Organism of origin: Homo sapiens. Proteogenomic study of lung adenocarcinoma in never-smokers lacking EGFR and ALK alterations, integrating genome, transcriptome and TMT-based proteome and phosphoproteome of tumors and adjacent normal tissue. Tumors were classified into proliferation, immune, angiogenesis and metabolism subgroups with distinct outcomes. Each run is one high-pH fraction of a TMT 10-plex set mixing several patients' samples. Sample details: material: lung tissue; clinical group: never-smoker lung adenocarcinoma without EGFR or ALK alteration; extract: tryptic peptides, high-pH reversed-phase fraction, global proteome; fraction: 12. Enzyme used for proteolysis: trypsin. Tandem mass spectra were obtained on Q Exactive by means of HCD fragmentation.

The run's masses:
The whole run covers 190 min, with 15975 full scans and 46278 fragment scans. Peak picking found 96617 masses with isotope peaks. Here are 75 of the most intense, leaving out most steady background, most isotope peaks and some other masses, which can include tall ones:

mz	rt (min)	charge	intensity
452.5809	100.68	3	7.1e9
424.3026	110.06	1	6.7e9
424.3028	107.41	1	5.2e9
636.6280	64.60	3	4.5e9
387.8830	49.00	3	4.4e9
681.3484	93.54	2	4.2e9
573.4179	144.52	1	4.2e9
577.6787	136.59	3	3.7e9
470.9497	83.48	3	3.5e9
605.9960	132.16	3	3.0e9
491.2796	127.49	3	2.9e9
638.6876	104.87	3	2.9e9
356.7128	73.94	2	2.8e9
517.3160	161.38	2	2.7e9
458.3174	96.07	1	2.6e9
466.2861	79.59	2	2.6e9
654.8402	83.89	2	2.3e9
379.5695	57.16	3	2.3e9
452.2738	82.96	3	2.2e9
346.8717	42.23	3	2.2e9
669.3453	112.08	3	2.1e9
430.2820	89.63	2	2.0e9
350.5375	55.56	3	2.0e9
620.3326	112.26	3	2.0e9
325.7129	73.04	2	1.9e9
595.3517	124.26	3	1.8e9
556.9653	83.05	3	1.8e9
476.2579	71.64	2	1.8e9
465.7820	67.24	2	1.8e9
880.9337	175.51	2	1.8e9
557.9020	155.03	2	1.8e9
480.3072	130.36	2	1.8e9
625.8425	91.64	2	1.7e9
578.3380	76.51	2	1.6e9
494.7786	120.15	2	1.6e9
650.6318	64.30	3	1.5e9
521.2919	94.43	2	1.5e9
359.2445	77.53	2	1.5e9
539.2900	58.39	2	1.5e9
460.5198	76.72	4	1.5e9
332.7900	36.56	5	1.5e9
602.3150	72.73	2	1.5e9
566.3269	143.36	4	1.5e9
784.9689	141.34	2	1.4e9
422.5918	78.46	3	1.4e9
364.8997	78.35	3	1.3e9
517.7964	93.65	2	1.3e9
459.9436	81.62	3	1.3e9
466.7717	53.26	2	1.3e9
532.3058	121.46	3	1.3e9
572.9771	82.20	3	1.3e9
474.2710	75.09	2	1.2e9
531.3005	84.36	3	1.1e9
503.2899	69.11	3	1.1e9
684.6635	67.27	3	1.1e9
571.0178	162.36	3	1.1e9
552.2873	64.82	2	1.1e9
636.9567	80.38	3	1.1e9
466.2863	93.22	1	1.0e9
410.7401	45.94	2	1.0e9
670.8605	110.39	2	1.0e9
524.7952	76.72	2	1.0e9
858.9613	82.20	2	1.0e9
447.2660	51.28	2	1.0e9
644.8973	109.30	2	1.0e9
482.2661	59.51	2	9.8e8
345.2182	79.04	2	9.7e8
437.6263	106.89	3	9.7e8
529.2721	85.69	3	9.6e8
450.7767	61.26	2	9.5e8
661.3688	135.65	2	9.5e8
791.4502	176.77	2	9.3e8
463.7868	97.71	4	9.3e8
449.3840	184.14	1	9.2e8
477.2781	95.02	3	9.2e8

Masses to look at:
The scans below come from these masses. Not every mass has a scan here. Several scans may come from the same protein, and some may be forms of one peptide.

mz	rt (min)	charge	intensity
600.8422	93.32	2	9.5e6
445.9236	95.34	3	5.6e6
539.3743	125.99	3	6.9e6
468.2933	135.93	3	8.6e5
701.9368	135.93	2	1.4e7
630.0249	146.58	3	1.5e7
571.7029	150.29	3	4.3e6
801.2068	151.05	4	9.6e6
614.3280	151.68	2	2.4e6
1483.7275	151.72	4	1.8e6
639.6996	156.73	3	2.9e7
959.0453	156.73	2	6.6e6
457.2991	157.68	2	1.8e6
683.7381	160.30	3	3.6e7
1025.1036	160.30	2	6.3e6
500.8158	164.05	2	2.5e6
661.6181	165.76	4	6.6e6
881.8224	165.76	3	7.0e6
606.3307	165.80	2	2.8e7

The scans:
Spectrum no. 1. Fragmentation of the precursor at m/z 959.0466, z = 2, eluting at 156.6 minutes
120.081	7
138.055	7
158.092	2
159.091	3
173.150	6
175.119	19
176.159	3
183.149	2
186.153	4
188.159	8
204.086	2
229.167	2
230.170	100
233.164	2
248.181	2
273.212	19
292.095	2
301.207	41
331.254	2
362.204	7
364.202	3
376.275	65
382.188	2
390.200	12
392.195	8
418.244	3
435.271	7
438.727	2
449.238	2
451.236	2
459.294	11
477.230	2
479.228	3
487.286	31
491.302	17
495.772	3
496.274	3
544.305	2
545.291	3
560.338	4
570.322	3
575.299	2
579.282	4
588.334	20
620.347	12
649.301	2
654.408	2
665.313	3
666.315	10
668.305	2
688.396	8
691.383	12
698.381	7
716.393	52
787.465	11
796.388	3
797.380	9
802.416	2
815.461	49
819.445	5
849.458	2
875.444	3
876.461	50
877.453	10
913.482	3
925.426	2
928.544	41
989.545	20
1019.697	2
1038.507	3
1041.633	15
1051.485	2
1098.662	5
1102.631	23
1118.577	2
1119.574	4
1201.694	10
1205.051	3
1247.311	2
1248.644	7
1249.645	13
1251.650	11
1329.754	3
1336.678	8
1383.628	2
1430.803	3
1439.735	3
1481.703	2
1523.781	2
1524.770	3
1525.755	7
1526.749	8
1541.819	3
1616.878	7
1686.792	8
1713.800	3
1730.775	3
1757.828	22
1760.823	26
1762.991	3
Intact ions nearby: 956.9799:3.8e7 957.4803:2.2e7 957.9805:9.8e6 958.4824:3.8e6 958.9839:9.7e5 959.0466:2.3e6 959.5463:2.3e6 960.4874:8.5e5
Annotation: 159.091 W immonium | 230.170 intact tag | 273.212 a1+ | 301.207 b1+ | 376.275 y1+ | 459.294 a2+ | 487.286 b2+ | 491.302 y2+ | 560.338 a3+ | 570.322 b3-H2O+ | 588.334 b3+ | 620.347 y3+ | 688.396 a4+ | 691.383 y4+ | 698.381 b4-H2O+ | 716.393 b4+ | 787.465 a5+ | 802.416 y5-NH3+ | 815.461 b5+ | 819.445 y5+ | 876.461 y6+ | 928.544 b6+ | 989.545 y7+ | 1041.633 b7+ | 1102.631 y8+ | 1201.694 y9+ | 1329.754 y10+ | 1430.803 y11+ | 1541.819 b12+ | 1616.878 y12+
Candidate: (+229.16)-AWTQVLLGQAEDK(+229.16)
Estimated probability: 99%

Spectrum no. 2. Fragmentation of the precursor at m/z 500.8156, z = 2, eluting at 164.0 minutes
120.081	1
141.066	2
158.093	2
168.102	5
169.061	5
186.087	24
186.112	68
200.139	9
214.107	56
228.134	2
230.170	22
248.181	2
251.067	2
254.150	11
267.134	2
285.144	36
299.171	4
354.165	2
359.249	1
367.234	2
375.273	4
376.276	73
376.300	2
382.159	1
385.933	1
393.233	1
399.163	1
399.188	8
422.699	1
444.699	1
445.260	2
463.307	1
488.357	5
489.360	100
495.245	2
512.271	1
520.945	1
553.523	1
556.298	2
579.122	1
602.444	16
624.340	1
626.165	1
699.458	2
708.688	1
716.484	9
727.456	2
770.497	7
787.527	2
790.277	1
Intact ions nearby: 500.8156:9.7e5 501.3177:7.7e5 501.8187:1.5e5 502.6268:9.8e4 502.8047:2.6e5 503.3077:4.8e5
Annotation: 230.170 intact tag | 359.249 y1-NH3+ | 376.276 y1+ | 399.188 b4+ | 489.360 y2+ | 512.271 b5+ | 602.444 y3+
Candidate: (+42.01)-DLAGLLK(+229.16)
Estimated probability: 45%
Competing matches: (+42.01)-DIAGLLK(+229.16) (45%)
The sequence fits with Ile and with Leu.

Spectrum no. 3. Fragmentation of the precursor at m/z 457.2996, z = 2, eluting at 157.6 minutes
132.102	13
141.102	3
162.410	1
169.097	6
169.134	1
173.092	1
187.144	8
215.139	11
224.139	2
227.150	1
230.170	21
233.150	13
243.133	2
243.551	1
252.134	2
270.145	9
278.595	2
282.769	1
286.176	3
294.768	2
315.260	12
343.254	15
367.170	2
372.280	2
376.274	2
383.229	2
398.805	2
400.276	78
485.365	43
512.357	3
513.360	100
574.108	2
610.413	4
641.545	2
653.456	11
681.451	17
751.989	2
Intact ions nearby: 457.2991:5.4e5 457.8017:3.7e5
Annotation: 132.102 y1+ | 141.102 internal PA-CO | 169.097 internal PA | 173.092 internal AT | 215.139 y2-H2O+ | 230.170 intact tag | 233.150 y2+ | 252.134 internal PAT-H2O | 270.145 internal PAT | 286.176 y3-H2O+ | 315.260 a1+ | 343.254 b1+ | 372.280 a2+ | 383.229 y4-H2O+ | 400.276 b2+ | 485.365 a3+ | 513.360 b3+ | 610.413 b4+ | 653.456 a5+ | 681.451 b5+
Candidate: (+229.16)-LGIPATI
Estimated probability: 98%

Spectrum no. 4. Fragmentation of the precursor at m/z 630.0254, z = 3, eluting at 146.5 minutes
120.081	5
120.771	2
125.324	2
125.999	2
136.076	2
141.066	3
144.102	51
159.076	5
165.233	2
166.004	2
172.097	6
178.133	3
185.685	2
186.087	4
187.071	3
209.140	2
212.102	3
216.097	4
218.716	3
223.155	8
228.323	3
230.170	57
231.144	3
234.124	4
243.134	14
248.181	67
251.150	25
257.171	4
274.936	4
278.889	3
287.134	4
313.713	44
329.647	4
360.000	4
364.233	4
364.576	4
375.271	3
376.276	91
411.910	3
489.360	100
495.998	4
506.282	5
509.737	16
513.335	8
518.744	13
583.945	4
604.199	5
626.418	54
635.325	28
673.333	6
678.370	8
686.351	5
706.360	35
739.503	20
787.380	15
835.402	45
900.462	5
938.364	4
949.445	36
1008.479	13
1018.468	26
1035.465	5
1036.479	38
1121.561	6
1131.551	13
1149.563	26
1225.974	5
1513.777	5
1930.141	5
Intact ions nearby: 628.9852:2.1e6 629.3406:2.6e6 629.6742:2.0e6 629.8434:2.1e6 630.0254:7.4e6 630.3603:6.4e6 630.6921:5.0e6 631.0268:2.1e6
Annotation: 120.081 F immonium | 223.155 internal LH-CO | 230.170 intact tag | 251.150 internal LH | 313.713 y3++ | 364.233 internal LLH | 376.276 y1+ | 489.360 y2+ | 506.282 b2+ | 626.418 y3+ | 635.325 b3+ | 678.370 a4+ | 706.360 b4+ | 739.503 y4+ | 835.402 b5+ | 949.445 b6+ | 1008.479 a7+ | 1018.468 b7-H2O+ | 1036.479 b7+ | 1121.561 a8+ | 1131.551 b8-H2O+ | 1149.563 b8+
Candidate: (+229.16)-FEEAENSLLHLK(+229.16)
Estimated probability: 99%

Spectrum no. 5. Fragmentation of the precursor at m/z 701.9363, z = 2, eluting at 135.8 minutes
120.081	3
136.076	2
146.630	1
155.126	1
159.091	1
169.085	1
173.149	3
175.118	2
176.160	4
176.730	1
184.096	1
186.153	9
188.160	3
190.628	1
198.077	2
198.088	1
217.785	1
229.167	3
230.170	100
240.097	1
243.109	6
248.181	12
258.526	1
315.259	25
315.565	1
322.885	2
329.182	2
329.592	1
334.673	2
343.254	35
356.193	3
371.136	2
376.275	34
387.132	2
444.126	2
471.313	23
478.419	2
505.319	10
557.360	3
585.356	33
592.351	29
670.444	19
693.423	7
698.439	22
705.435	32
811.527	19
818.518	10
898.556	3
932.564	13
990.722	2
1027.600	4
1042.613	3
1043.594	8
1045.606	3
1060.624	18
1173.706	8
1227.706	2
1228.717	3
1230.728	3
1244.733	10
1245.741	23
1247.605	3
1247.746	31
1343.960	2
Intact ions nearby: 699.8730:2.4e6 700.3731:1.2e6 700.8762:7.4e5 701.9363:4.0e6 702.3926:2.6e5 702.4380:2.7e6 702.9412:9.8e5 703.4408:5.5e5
Annotation: 230.170 intact tag | 243.109 internal QN | 315.259 a1+ | 343.254 b1+ | 356.193 internal QNI | 376.275 y1+ | 471.313 b2+ | 505.319 y2+ | 557.360 a3+ | 585.356 b3+ | 592.351 y3+ | 670.444 a4+ | 693.423 p-NH3++ | 698.439 b4+ | 705.435 y4+ | 811.527 b5+ | 818.518 y5+ | 898.556 b6+ | 932.564 y6+ | 1027.600 b7+ | 1042.613 y7-H2O+ | 1043.594 y7-NH3+ | 1060.624 y7+
Candidate: (+229.16)-IQNILSEK(+229.16)
Estimated probability: 99%

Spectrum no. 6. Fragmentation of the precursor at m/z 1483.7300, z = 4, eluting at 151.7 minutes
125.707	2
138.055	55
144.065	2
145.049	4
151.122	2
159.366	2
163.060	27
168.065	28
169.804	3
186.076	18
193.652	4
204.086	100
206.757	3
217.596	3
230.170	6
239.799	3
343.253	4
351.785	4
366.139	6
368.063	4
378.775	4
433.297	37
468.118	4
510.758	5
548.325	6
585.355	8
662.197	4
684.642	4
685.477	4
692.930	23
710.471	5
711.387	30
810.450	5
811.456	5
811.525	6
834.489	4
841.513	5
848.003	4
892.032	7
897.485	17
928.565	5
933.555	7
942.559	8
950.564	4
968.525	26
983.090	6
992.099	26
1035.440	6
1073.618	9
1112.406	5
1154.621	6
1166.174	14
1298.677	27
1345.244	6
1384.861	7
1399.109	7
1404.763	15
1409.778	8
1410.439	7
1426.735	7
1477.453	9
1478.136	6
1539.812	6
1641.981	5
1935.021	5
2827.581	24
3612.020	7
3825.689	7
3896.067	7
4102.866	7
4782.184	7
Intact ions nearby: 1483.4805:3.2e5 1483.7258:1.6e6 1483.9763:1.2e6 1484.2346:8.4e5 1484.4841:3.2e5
Annotation: 138.055 HexNAc fragment | 144.065 HexNAc fragment | 168.065 HexNAc-2H2O | 186.076 HexNAc-H2O | 204.086 HexNAc | 230.170 intact tag | 343.253 b1+ | 366.139 HexHexNAc | 433.297 y2+ | 548.325 y3+ | 585.355 b3+ | 692.930 b8++ | 711.387 y4+ | 810.450 y5+ | 811.456 y5+ M+1 | 811.525 b5+ | 841.513 b11++ | 892.032 b12++ | 897.485 y6+ | 933.555 b13-H2O++ | 942.559 b13++ | 968.525 y7+ | 983.090 b14-H2O++ | 992.099 b14++ | 1073.618 b15++ | 1154.621 y9+ | 1166.174 b17++ | 1298.677 y11+ | 1384.861 b8+ | 1409.778 Y0+++ | 1426.735 y12+ | 1477.453 Y1+++ | 1539.812 y13+
Candidate: (+229.16)-IQNILSEK(+229.16)PTVTTVYANN(+1702.58)GSVLQGSSVASVYDGK(+229.16) via the M+2 peak
Estimated probability: 90%

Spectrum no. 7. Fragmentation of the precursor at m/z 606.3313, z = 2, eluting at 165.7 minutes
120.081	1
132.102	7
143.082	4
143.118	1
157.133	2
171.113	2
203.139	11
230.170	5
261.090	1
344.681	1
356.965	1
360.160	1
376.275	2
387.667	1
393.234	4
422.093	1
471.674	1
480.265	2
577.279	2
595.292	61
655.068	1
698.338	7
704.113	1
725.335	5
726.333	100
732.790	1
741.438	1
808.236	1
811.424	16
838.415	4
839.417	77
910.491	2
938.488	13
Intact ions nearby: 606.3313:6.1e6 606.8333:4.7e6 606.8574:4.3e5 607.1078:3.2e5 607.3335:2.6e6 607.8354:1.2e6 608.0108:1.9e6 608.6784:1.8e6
Annotation: 132.102 y1+ | 143.082 internal AA | 143.118 internal VA-CO | 171.113 internal VA | 203.139 y2+ | 230.170 intact tag | 360.160 internal DMI | 393.234 b1+ | 480.265 b2+ | 577.279 b3-H2O+ | 595.292 b3+ | 698.338 a4+ | 726.333 b4+ | 811.424 a5+ | 839.417 b5+ | 910.491 a6+ | 938.488 b6+
Candidate: (+229.16)-YSDMIVAAI
Estimated probability: 99%

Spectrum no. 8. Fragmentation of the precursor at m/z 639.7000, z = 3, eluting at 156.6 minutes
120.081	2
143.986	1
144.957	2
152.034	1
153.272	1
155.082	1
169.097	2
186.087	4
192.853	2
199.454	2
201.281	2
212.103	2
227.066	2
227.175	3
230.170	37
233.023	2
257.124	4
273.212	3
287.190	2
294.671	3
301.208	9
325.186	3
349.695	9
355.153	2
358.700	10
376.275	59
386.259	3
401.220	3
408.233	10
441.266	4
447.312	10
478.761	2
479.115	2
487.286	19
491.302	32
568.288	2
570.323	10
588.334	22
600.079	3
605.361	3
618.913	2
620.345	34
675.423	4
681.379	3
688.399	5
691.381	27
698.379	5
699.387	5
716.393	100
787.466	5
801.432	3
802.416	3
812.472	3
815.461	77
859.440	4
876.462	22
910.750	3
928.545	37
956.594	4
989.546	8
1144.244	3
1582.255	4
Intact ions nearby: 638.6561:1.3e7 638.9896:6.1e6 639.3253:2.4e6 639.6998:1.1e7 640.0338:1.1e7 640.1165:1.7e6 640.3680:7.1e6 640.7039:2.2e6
The same neutral mass as scan 1, at another charge and at about the same time. Shared peaks include scan 1's b5+, b6+, y1+, y2+, y3+, y4+, y6+ and y7+.
Annotation: 186.087 internal GQ | 227.175 internal LL | 230.170 intact tag | 257.124 internal GQA | 273.212 a1+ | 301.208 b1+ | 376.275 y1+ | 401.220 y5-H2O++ | 487.286 b2+ | 491.302 y2+ | 570.323 b3-H2O+ | 588.334 b3+ | 620.345 y3+ | 688.399 a4+ | 691.381 y4+ | 698.379 b4-H2O+ | 716.393 b4+ | 787.466 a5+ | 801.432 y5-H2O+ | 802.416 y5-NH3+ | 815.461 b5+ | 859.440 y6-NH3+ | 876.462 y6+ | 928.545 b6+ | 989.546 y7+
Candidate: (+229.16)-AWTQVLLGQAEDK(+229.16)
Estimated probability: 99%

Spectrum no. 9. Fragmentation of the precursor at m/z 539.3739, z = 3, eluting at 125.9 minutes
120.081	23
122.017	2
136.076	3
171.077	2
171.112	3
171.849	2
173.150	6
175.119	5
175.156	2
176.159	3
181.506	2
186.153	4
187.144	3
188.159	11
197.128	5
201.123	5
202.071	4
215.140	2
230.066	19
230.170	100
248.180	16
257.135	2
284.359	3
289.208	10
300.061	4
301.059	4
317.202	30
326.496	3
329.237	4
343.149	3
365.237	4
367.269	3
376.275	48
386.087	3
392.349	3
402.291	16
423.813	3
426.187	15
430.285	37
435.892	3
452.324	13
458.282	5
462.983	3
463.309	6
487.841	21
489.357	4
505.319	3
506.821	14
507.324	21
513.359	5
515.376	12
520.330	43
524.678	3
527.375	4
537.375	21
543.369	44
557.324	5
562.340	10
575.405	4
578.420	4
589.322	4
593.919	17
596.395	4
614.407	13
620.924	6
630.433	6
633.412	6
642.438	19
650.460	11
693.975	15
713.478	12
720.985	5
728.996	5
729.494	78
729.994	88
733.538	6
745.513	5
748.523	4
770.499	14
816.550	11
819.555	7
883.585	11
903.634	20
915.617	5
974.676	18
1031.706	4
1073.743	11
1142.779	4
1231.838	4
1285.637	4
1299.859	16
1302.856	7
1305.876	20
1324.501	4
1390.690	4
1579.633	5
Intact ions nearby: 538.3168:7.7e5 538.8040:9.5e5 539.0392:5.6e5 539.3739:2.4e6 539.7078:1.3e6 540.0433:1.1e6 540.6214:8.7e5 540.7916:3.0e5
Annotation: 230.170 intact tag | 289.208 a1+ | 317.202 b1+ | 367.269 y2++ | 376.275 y1+ | 402.291 a2+ | 423.813 y3++ | 430.285 b2+ | 452.324 y4++ | 487.841 y5++ | 515.376 a3+ | 537.375 y6++ | 543.369 b3+ | 593.919 y7++ | 620.924 b8++ | 642.438 b4+ | 650.460 y8++ | 713.478 b5+ | 733.538 y2+ | 770.499 b6+ | 883.585 b7+ | 903.634 y4+ | 974.676 y5+ | 1073.743 y6+
Candidate: (+229.16)-SLLVAGLK(+229.16)K(+229.16)
Estimated probability: 99%

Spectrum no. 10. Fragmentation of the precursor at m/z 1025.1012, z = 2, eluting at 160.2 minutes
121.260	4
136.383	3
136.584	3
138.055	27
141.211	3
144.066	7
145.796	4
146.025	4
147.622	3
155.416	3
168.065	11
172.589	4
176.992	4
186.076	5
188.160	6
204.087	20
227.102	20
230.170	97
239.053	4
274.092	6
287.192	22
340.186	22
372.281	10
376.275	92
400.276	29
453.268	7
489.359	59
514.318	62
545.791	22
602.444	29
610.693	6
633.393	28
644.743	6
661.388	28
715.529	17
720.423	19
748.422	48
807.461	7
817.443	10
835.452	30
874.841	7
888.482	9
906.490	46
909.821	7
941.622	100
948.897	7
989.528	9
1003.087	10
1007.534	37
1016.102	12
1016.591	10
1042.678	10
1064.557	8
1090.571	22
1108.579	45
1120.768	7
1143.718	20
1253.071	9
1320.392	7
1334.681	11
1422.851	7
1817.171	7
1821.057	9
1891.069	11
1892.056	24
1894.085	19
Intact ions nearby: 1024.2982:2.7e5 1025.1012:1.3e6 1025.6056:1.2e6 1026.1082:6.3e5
Annotation: 227.102 internal PE | 230.170 intact tag | 287.192 b1+ | 340.186 internal PEL | 372.281 a2+ | 376.275 y1+ | 400.276 b2+ | 453.268 internal PELL | 489.359 y2+ | 514.318 b3+ | 602.444 y3+ | 633.393 a4+ | 661.388 b4+ | 715.529 y4+ | 720.423 a5+ | 748.422 b5+ | 807.461 a6+ | 817.443 b6-H2O+ | 835.452 b6+ | 888.482 b7-H2O+ | 906.490 b7+ | 941.622 y6+ | 989.528 b8-H2O+ | 1007.534 b8+ | 1016.102 p-H2O++ | 1016.591 p-NH3++ | 1042.678 y7+ | 1090.571 b9-H2O+ | 1108.579 b9+ | 1143.718 y8+ | 1334.681 b11+
Candidate: (+229.16)-GLNFSSATTPELLLK(+229.16)
Estimated probability: 99%

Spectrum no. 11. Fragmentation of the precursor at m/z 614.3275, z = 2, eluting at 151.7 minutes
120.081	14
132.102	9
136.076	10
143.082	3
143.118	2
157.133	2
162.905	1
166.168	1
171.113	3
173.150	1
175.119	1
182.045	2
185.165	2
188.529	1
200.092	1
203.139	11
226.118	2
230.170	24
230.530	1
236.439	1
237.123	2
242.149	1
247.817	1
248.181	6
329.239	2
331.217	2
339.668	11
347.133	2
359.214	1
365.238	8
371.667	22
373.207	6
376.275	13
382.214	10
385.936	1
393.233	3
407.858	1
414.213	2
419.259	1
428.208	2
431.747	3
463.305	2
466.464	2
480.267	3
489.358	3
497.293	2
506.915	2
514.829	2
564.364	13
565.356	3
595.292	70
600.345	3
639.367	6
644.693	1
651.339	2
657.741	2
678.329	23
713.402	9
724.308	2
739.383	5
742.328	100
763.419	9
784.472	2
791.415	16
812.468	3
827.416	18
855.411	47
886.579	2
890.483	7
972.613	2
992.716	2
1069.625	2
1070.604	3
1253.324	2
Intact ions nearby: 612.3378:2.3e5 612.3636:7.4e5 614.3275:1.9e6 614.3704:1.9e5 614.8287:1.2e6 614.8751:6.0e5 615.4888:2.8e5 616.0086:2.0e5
Against scan 7, the neutral mass is about 15.99 Da heavier. Recurring here: scan 7's b1+, b2+, b3+, y1+ and y2+. Moved by the same mass: scan 7's b4+ to 742.328, b5+ to 855.411.
Annotation: 132.102 y1+ | 136.076 Y immonium | 143.082 internal AA | 143.118 internal VA-CO | 171.113 internal VA | 203.139 y2+ | 230.170 intact tag | 242.149 internal VAA | 365.238 a1+ | 393.233 b1+ | 480.267 b2+ | 595.292 b3+ | 678.329 b4-CH4SO+ | 742.328 b4+ | 791.415 b5-CH4SO+ | 827.416 a5+ | 855.411 b5+ | 890.483 b6-CH4SO+
Candidate: (+229.16)-YSDM(+15.99)IVAAI
Estimated probability: 99%

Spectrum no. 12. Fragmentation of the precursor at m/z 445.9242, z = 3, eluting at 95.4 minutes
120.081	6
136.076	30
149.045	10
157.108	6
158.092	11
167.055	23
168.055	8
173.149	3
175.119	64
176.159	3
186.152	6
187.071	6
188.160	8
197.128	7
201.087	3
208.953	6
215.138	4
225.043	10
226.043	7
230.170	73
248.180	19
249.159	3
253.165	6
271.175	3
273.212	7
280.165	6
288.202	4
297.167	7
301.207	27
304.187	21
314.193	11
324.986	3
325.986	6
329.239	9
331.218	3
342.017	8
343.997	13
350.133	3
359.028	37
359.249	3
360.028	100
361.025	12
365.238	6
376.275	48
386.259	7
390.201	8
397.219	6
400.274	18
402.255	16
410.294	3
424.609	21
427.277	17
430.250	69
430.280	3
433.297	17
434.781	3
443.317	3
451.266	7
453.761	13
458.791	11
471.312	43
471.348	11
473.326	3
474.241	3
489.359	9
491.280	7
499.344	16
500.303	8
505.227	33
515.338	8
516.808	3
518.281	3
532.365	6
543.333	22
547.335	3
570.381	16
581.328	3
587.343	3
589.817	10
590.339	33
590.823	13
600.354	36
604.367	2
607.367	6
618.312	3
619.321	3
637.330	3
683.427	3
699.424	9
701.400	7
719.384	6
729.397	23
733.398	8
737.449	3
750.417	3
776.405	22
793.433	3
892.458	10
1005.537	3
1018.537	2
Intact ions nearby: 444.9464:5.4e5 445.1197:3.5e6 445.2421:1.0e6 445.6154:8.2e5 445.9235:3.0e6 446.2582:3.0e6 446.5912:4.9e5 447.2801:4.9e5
Annotation: 136.076 Y immonium | 157.108 y1-H2O+ | 158.092 y1-NH3+ | 175.119 y1+ | 230.170 intact tag | 273.212 a1+ | 301.207 b1+ | 304.187 y4++ | 314.193 y2-NH3+ | 331.218 y2+ | 350.133 internal GEY | 397.219 y6++ | 402.255 a2+ | 427.277 y3-NH3+ | 430.250 b2+ | 453.761 y7++ | 515.338 a3+ | 518.281 y8++ | 543.333 b3+ | 581.328 b8++ | 590.339 y4-NH3+ | 600.354 b4+ | 607.367 y4+ | 701.400 a5+ | 719.384 y5-NH3+ | 729.397 b5+ | 776.405 y6-NH3+ | 793.433 y6+ | 892.458 b6+ | 1005.537 b7+ | 1018.537 y8-NH3+
Candidate: (+229.16)-AELGEYIRR
Estimated probability: 99%

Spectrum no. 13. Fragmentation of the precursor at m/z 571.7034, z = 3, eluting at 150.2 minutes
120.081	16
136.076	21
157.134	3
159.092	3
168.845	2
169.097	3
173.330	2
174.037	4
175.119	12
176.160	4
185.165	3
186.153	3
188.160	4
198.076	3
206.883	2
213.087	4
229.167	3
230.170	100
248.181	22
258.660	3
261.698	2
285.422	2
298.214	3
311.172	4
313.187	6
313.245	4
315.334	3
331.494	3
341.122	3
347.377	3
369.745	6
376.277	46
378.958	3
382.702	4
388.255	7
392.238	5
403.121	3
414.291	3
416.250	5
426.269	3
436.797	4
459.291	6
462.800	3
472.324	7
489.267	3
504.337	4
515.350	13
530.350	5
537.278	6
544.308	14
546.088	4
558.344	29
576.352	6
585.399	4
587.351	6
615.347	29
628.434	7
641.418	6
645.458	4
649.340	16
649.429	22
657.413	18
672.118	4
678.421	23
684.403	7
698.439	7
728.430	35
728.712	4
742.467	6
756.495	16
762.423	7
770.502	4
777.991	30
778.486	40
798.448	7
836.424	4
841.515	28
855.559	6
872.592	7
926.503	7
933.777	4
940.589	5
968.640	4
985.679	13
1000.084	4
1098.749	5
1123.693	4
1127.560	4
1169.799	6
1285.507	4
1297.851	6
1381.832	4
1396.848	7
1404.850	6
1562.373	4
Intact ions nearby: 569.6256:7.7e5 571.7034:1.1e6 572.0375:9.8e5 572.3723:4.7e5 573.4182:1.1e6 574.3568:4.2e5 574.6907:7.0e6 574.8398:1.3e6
Annotation: 159.092 W immonium | 230.170 intact tag | 298.214 internal ALL | 313.187 internal QAL | 376.277 y1+ | 388.255 a1+ | 416.250 b1+ | 426.269 internal QALL | 436.797 y5++ | 515.350 y2-NH3+ | 544.308 b2+ | 585.399 y8++ | 587.351 a3+ | 615.347 b3+ | 628.434 y3-NH3+ | 645.458 y3+ | 649.429 y9++ | 728.430 b4+ | 756.495 y4-NH3+ | 841.515 b5+ | 855.559 y5-NH3+ | 872.592 y5+ | 940.589 b6+ | 968.640 y6-NH3+ | 985.679 y6+ | 1098.749 y7+ | 1169.799 y8+ | 1297.851 y9+
Candidate: (+229.16)-WQALLVQIRK(+229.16)
Estimated probability: 99%

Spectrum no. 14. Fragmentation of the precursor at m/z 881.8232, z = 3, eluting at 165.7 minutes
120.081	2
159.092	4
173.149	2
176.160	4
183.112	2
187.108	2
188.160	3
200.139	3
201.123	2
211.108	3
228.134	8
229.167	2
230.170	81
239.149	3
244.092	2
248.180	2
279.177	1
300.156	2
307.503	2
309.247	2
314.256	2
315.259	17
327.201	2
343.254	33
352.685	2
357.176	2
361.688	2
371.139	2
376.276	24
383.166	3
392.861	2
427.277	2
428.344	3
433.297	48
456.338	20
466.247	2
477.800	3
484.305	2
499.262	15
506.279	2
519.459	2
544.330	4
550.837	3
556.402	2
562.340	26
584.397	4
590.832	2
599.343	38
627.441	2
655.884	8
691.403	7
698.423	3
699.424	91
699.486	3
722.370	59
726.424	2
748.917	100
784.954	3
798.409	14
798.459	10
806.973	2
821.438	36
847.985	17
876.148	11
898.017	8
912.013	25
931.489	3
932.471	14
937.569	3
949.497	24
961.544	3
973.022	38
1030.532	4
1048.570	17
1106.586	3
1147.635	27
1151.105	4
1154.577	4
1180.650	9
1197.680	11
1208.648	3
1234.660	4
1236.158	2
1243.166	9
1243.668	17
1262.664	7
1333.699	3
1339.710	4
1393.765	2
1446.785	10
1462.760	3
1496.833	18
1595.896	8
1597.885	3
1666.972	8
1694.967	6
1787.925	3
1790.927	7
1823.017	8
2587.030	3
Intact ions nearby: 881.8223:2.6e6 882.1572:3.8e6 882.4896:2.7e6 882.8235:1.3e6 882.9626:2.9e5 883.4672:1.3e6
Annotation: 200.139 internal VQ-CO | 228.134 internal VQ | 230.170 intact tag | 244.092 internal QD | 300.156 internal DLA | 315.259 a1+ | 327.201 internal VVQ | 343.254 b1+ | 352.685 y4-H2O++ | 357.176 internal LQD | 361.688 y4++ | 376.276 y1+ | 428.344 a2+ | 433.297 y2+ | 456.338 b2+ | 466.247 y6-H2O++ | 477.800 b6++ | 499.262 internal QDVR | 544.330 y3-H2O+ | 556.402 a3+ | 562.340 y3+ | 584.397 b3+ | 590.832 b8-NH3++ | 599.343 b8++ | 655.884 b9++ | 691.403 b10++ | 699.424 b4+ | 722.370 y4+ | 748.917 b11++ | 821.438 y5+ | 847.985 b13++ | 876.148 p-NH3+++ | 912.013 b14++ | 931.489 y6-H2O+ | 932.471 y6-NH3+ | 937.569 b6-NH3+ | 949.497 y6+ | 961.544 b15++ | 973.022 y15++ | 1030.532 y16++ | 1048.570 y7+ | 1147.635 y8+ | 1151.105 y18++ | 1180.650 b8-NH3+ | 1197.680 b8+ | 1262.664 y9+ | 1333.699 y10+ | 1446.785 y11+ | 1496.833 b11+ | 1595.896 b12+ | 1666.972 a13+ | 1694.967 b13+ | 1823.017 b14+
Candidate: (+229.16)-LLQDVRQDLADVVQVC(+57.02)EGK(+229.16)
Estimated probability: 99%

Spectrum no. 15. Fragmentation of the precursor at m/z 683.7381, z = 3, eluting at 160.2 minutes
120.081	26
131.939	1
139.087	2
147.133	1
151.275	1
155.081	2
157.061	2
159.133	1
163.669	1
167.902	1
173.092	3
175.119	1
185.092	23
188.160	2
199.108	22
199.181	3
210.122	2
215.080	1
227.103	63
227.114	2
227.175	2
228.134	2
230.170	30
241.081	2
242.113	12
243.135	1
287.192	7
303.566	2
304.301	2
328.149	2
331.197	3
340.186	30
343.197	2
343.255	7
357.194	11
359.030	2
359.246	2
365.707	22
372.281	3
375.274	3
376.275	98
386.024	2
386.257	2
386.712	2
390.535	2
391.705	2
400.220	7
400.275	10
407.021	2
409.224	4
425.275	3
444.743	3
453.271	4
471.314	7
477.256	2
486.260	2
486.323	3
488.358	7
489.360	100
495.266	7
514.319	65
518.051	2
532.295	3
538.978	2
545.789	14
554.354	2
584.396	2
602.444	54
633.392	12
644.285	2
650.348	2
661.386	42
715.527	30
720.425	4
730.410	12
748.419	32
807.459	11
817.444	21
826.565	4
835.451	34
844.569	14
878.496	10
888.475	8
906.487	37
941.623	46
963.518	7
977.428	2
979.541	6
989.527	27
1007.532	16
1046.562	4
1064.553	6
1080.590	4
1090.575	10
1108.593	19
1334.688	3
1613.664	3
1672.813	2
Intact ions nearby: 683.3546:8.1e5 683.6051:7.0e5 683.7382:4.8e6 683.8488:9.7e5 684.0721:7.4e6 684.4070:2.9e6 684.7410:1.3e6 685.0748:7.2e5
Same neutral mass as scan 10, at another charge and at about the same time. Shared peaks include that scan's b8+, b9+, b11+, y1+, y2+, y3+, y4+ and y6+.
Annotation: 120.081 F immonium | 155.081 internal AT-H2O | 173.092 internal AT | 199.108 internal TP | 199.181 internal LL-CO | 227.103 internal PE | 227.175 internal LL | 228.134 internal LN | 230.170 intact tag | 243.135 internal EL | 287.192 b1+ | 328.149 internal TPE | 340.186 internal PEL | 359.246 y1-NH3+ | 372.281 a2+ | 376.275 y1+ | 400.275 b2+ | 453.271 internal PELL | 471.314 y6++ | 486.323 a3+ | 489.360 y2+ | 514.319 b3+ | 602.444 y3+ | 633.392 a4+ | 661.386 b4+ | 715.527 y4+ | 720.425 a5+ | 730.410 b5-H2O+ | 748.419 b5+ | 807.459 a6+ | 817.444 b6-H2O+ | 826.565 y5-H2O+ | 835.451 b6+ | 844.569 y5+ | 878.496 a7+ | 888.475 b7-H2O+ | 906.487 b7+ | 941.623 y6+ | 979.541 a8+ | 989.527 b8-H2O+ | 1007.532 b8+ | 1080.590 a9+ | 1090.575 b9-H2O+ | 1108.593 b9+ | 1334.688 b11+
Candidate: (+229.16)-GLNFSSATTPELLLK(+229.16)
Estimated probability: 99%

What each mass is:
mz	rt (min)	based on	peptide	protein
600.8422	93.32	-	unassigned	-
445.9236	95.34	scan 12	(+229.16)-AELGEYIRR	DYNC1H1
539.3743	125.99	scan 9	(+229.16)-SLLVAGLK(+229.16)K(+229.16)	DYNC1H1
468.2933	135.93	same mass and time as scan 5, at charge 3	(+229.16)-IQNILSEK(+229.16)	PON2
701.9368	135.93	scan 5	(+229.16)-IQNILSEK(+229.16)	PON2
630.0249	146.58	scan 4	(+229.16)-FEEAENSLLHLK(+229.16)	PON2
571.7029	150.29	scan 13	(+229.16)-WQALLVQIRK(+229.16)	DYNC1H1
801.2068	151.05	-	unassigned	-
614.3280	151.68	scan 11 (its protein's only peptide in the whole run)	(+229.16)-YSDM(+15.99)IVAAI	H1-0 (rests on one peptide)
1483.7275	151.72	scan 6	(+229.16)-IQNILSEK(+229.16)PTVTTVYANN(+1702.58)GSVLQGSSVASVYDGK(+229.16) via the M+2 peak	PON2
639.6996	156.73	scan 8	(+229.16)-AWTQVLLGQAEDK(+229.16)	DYNC1H1
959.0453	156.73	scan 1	(+229.16)-AWTQVLLGQAEDK(+229.16)	DYNC1H1
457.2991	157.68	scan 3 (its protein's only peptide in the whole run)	(+229.16)-LGIPATI	SDSL (rests on one peptide)
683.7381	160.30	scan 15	(+229.16)-GLNFSSATTPELLLK(+229.16)	DYNC1H1
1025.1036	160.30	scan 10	(+229.16)-GLNFSSATTPELLLK(+229.16)	DYNC1H1
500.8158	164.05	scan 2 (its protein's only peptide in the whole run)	(+42.01)-DLAGLLK(+229.16) (I or L uncertain)	ARHGAP11A (or a close relative) (rests on one peptide)
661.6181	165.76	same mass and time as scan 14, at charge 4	(+229.16)-LLQDVRQDLADVVQVC(+57.02)EGK(+229.16)	DYNC1H1
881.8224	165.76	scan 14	(+229.16)-LLQDVRQDLADVVQVC(+57.02)EGK(+229.16)	DYNC1H1
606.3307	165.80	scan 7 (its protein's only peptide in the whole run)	(+229.16)-YSDMIVAAI	H1-0 (rests on one peptide)

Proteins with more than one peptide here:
- Scans 1, 8, 9, 10, 12, 13, 14 and 15: 6 peptides of Cytoplasmic dynein 1 heavy chain 1 (DYNC1H1, Q14204). These scans cover residues 802-810, 921-933, 1079-1088, 2512-2520, 2619-2633 and 4423-4441 of its 4646 residues.
- Scans 4, 5 and 6: 3 peptides of Serum paraoxonase/arylesterase 2 (PON2, Q15165). These scans cover residues 145-156 and 306-339 of its 354 residues.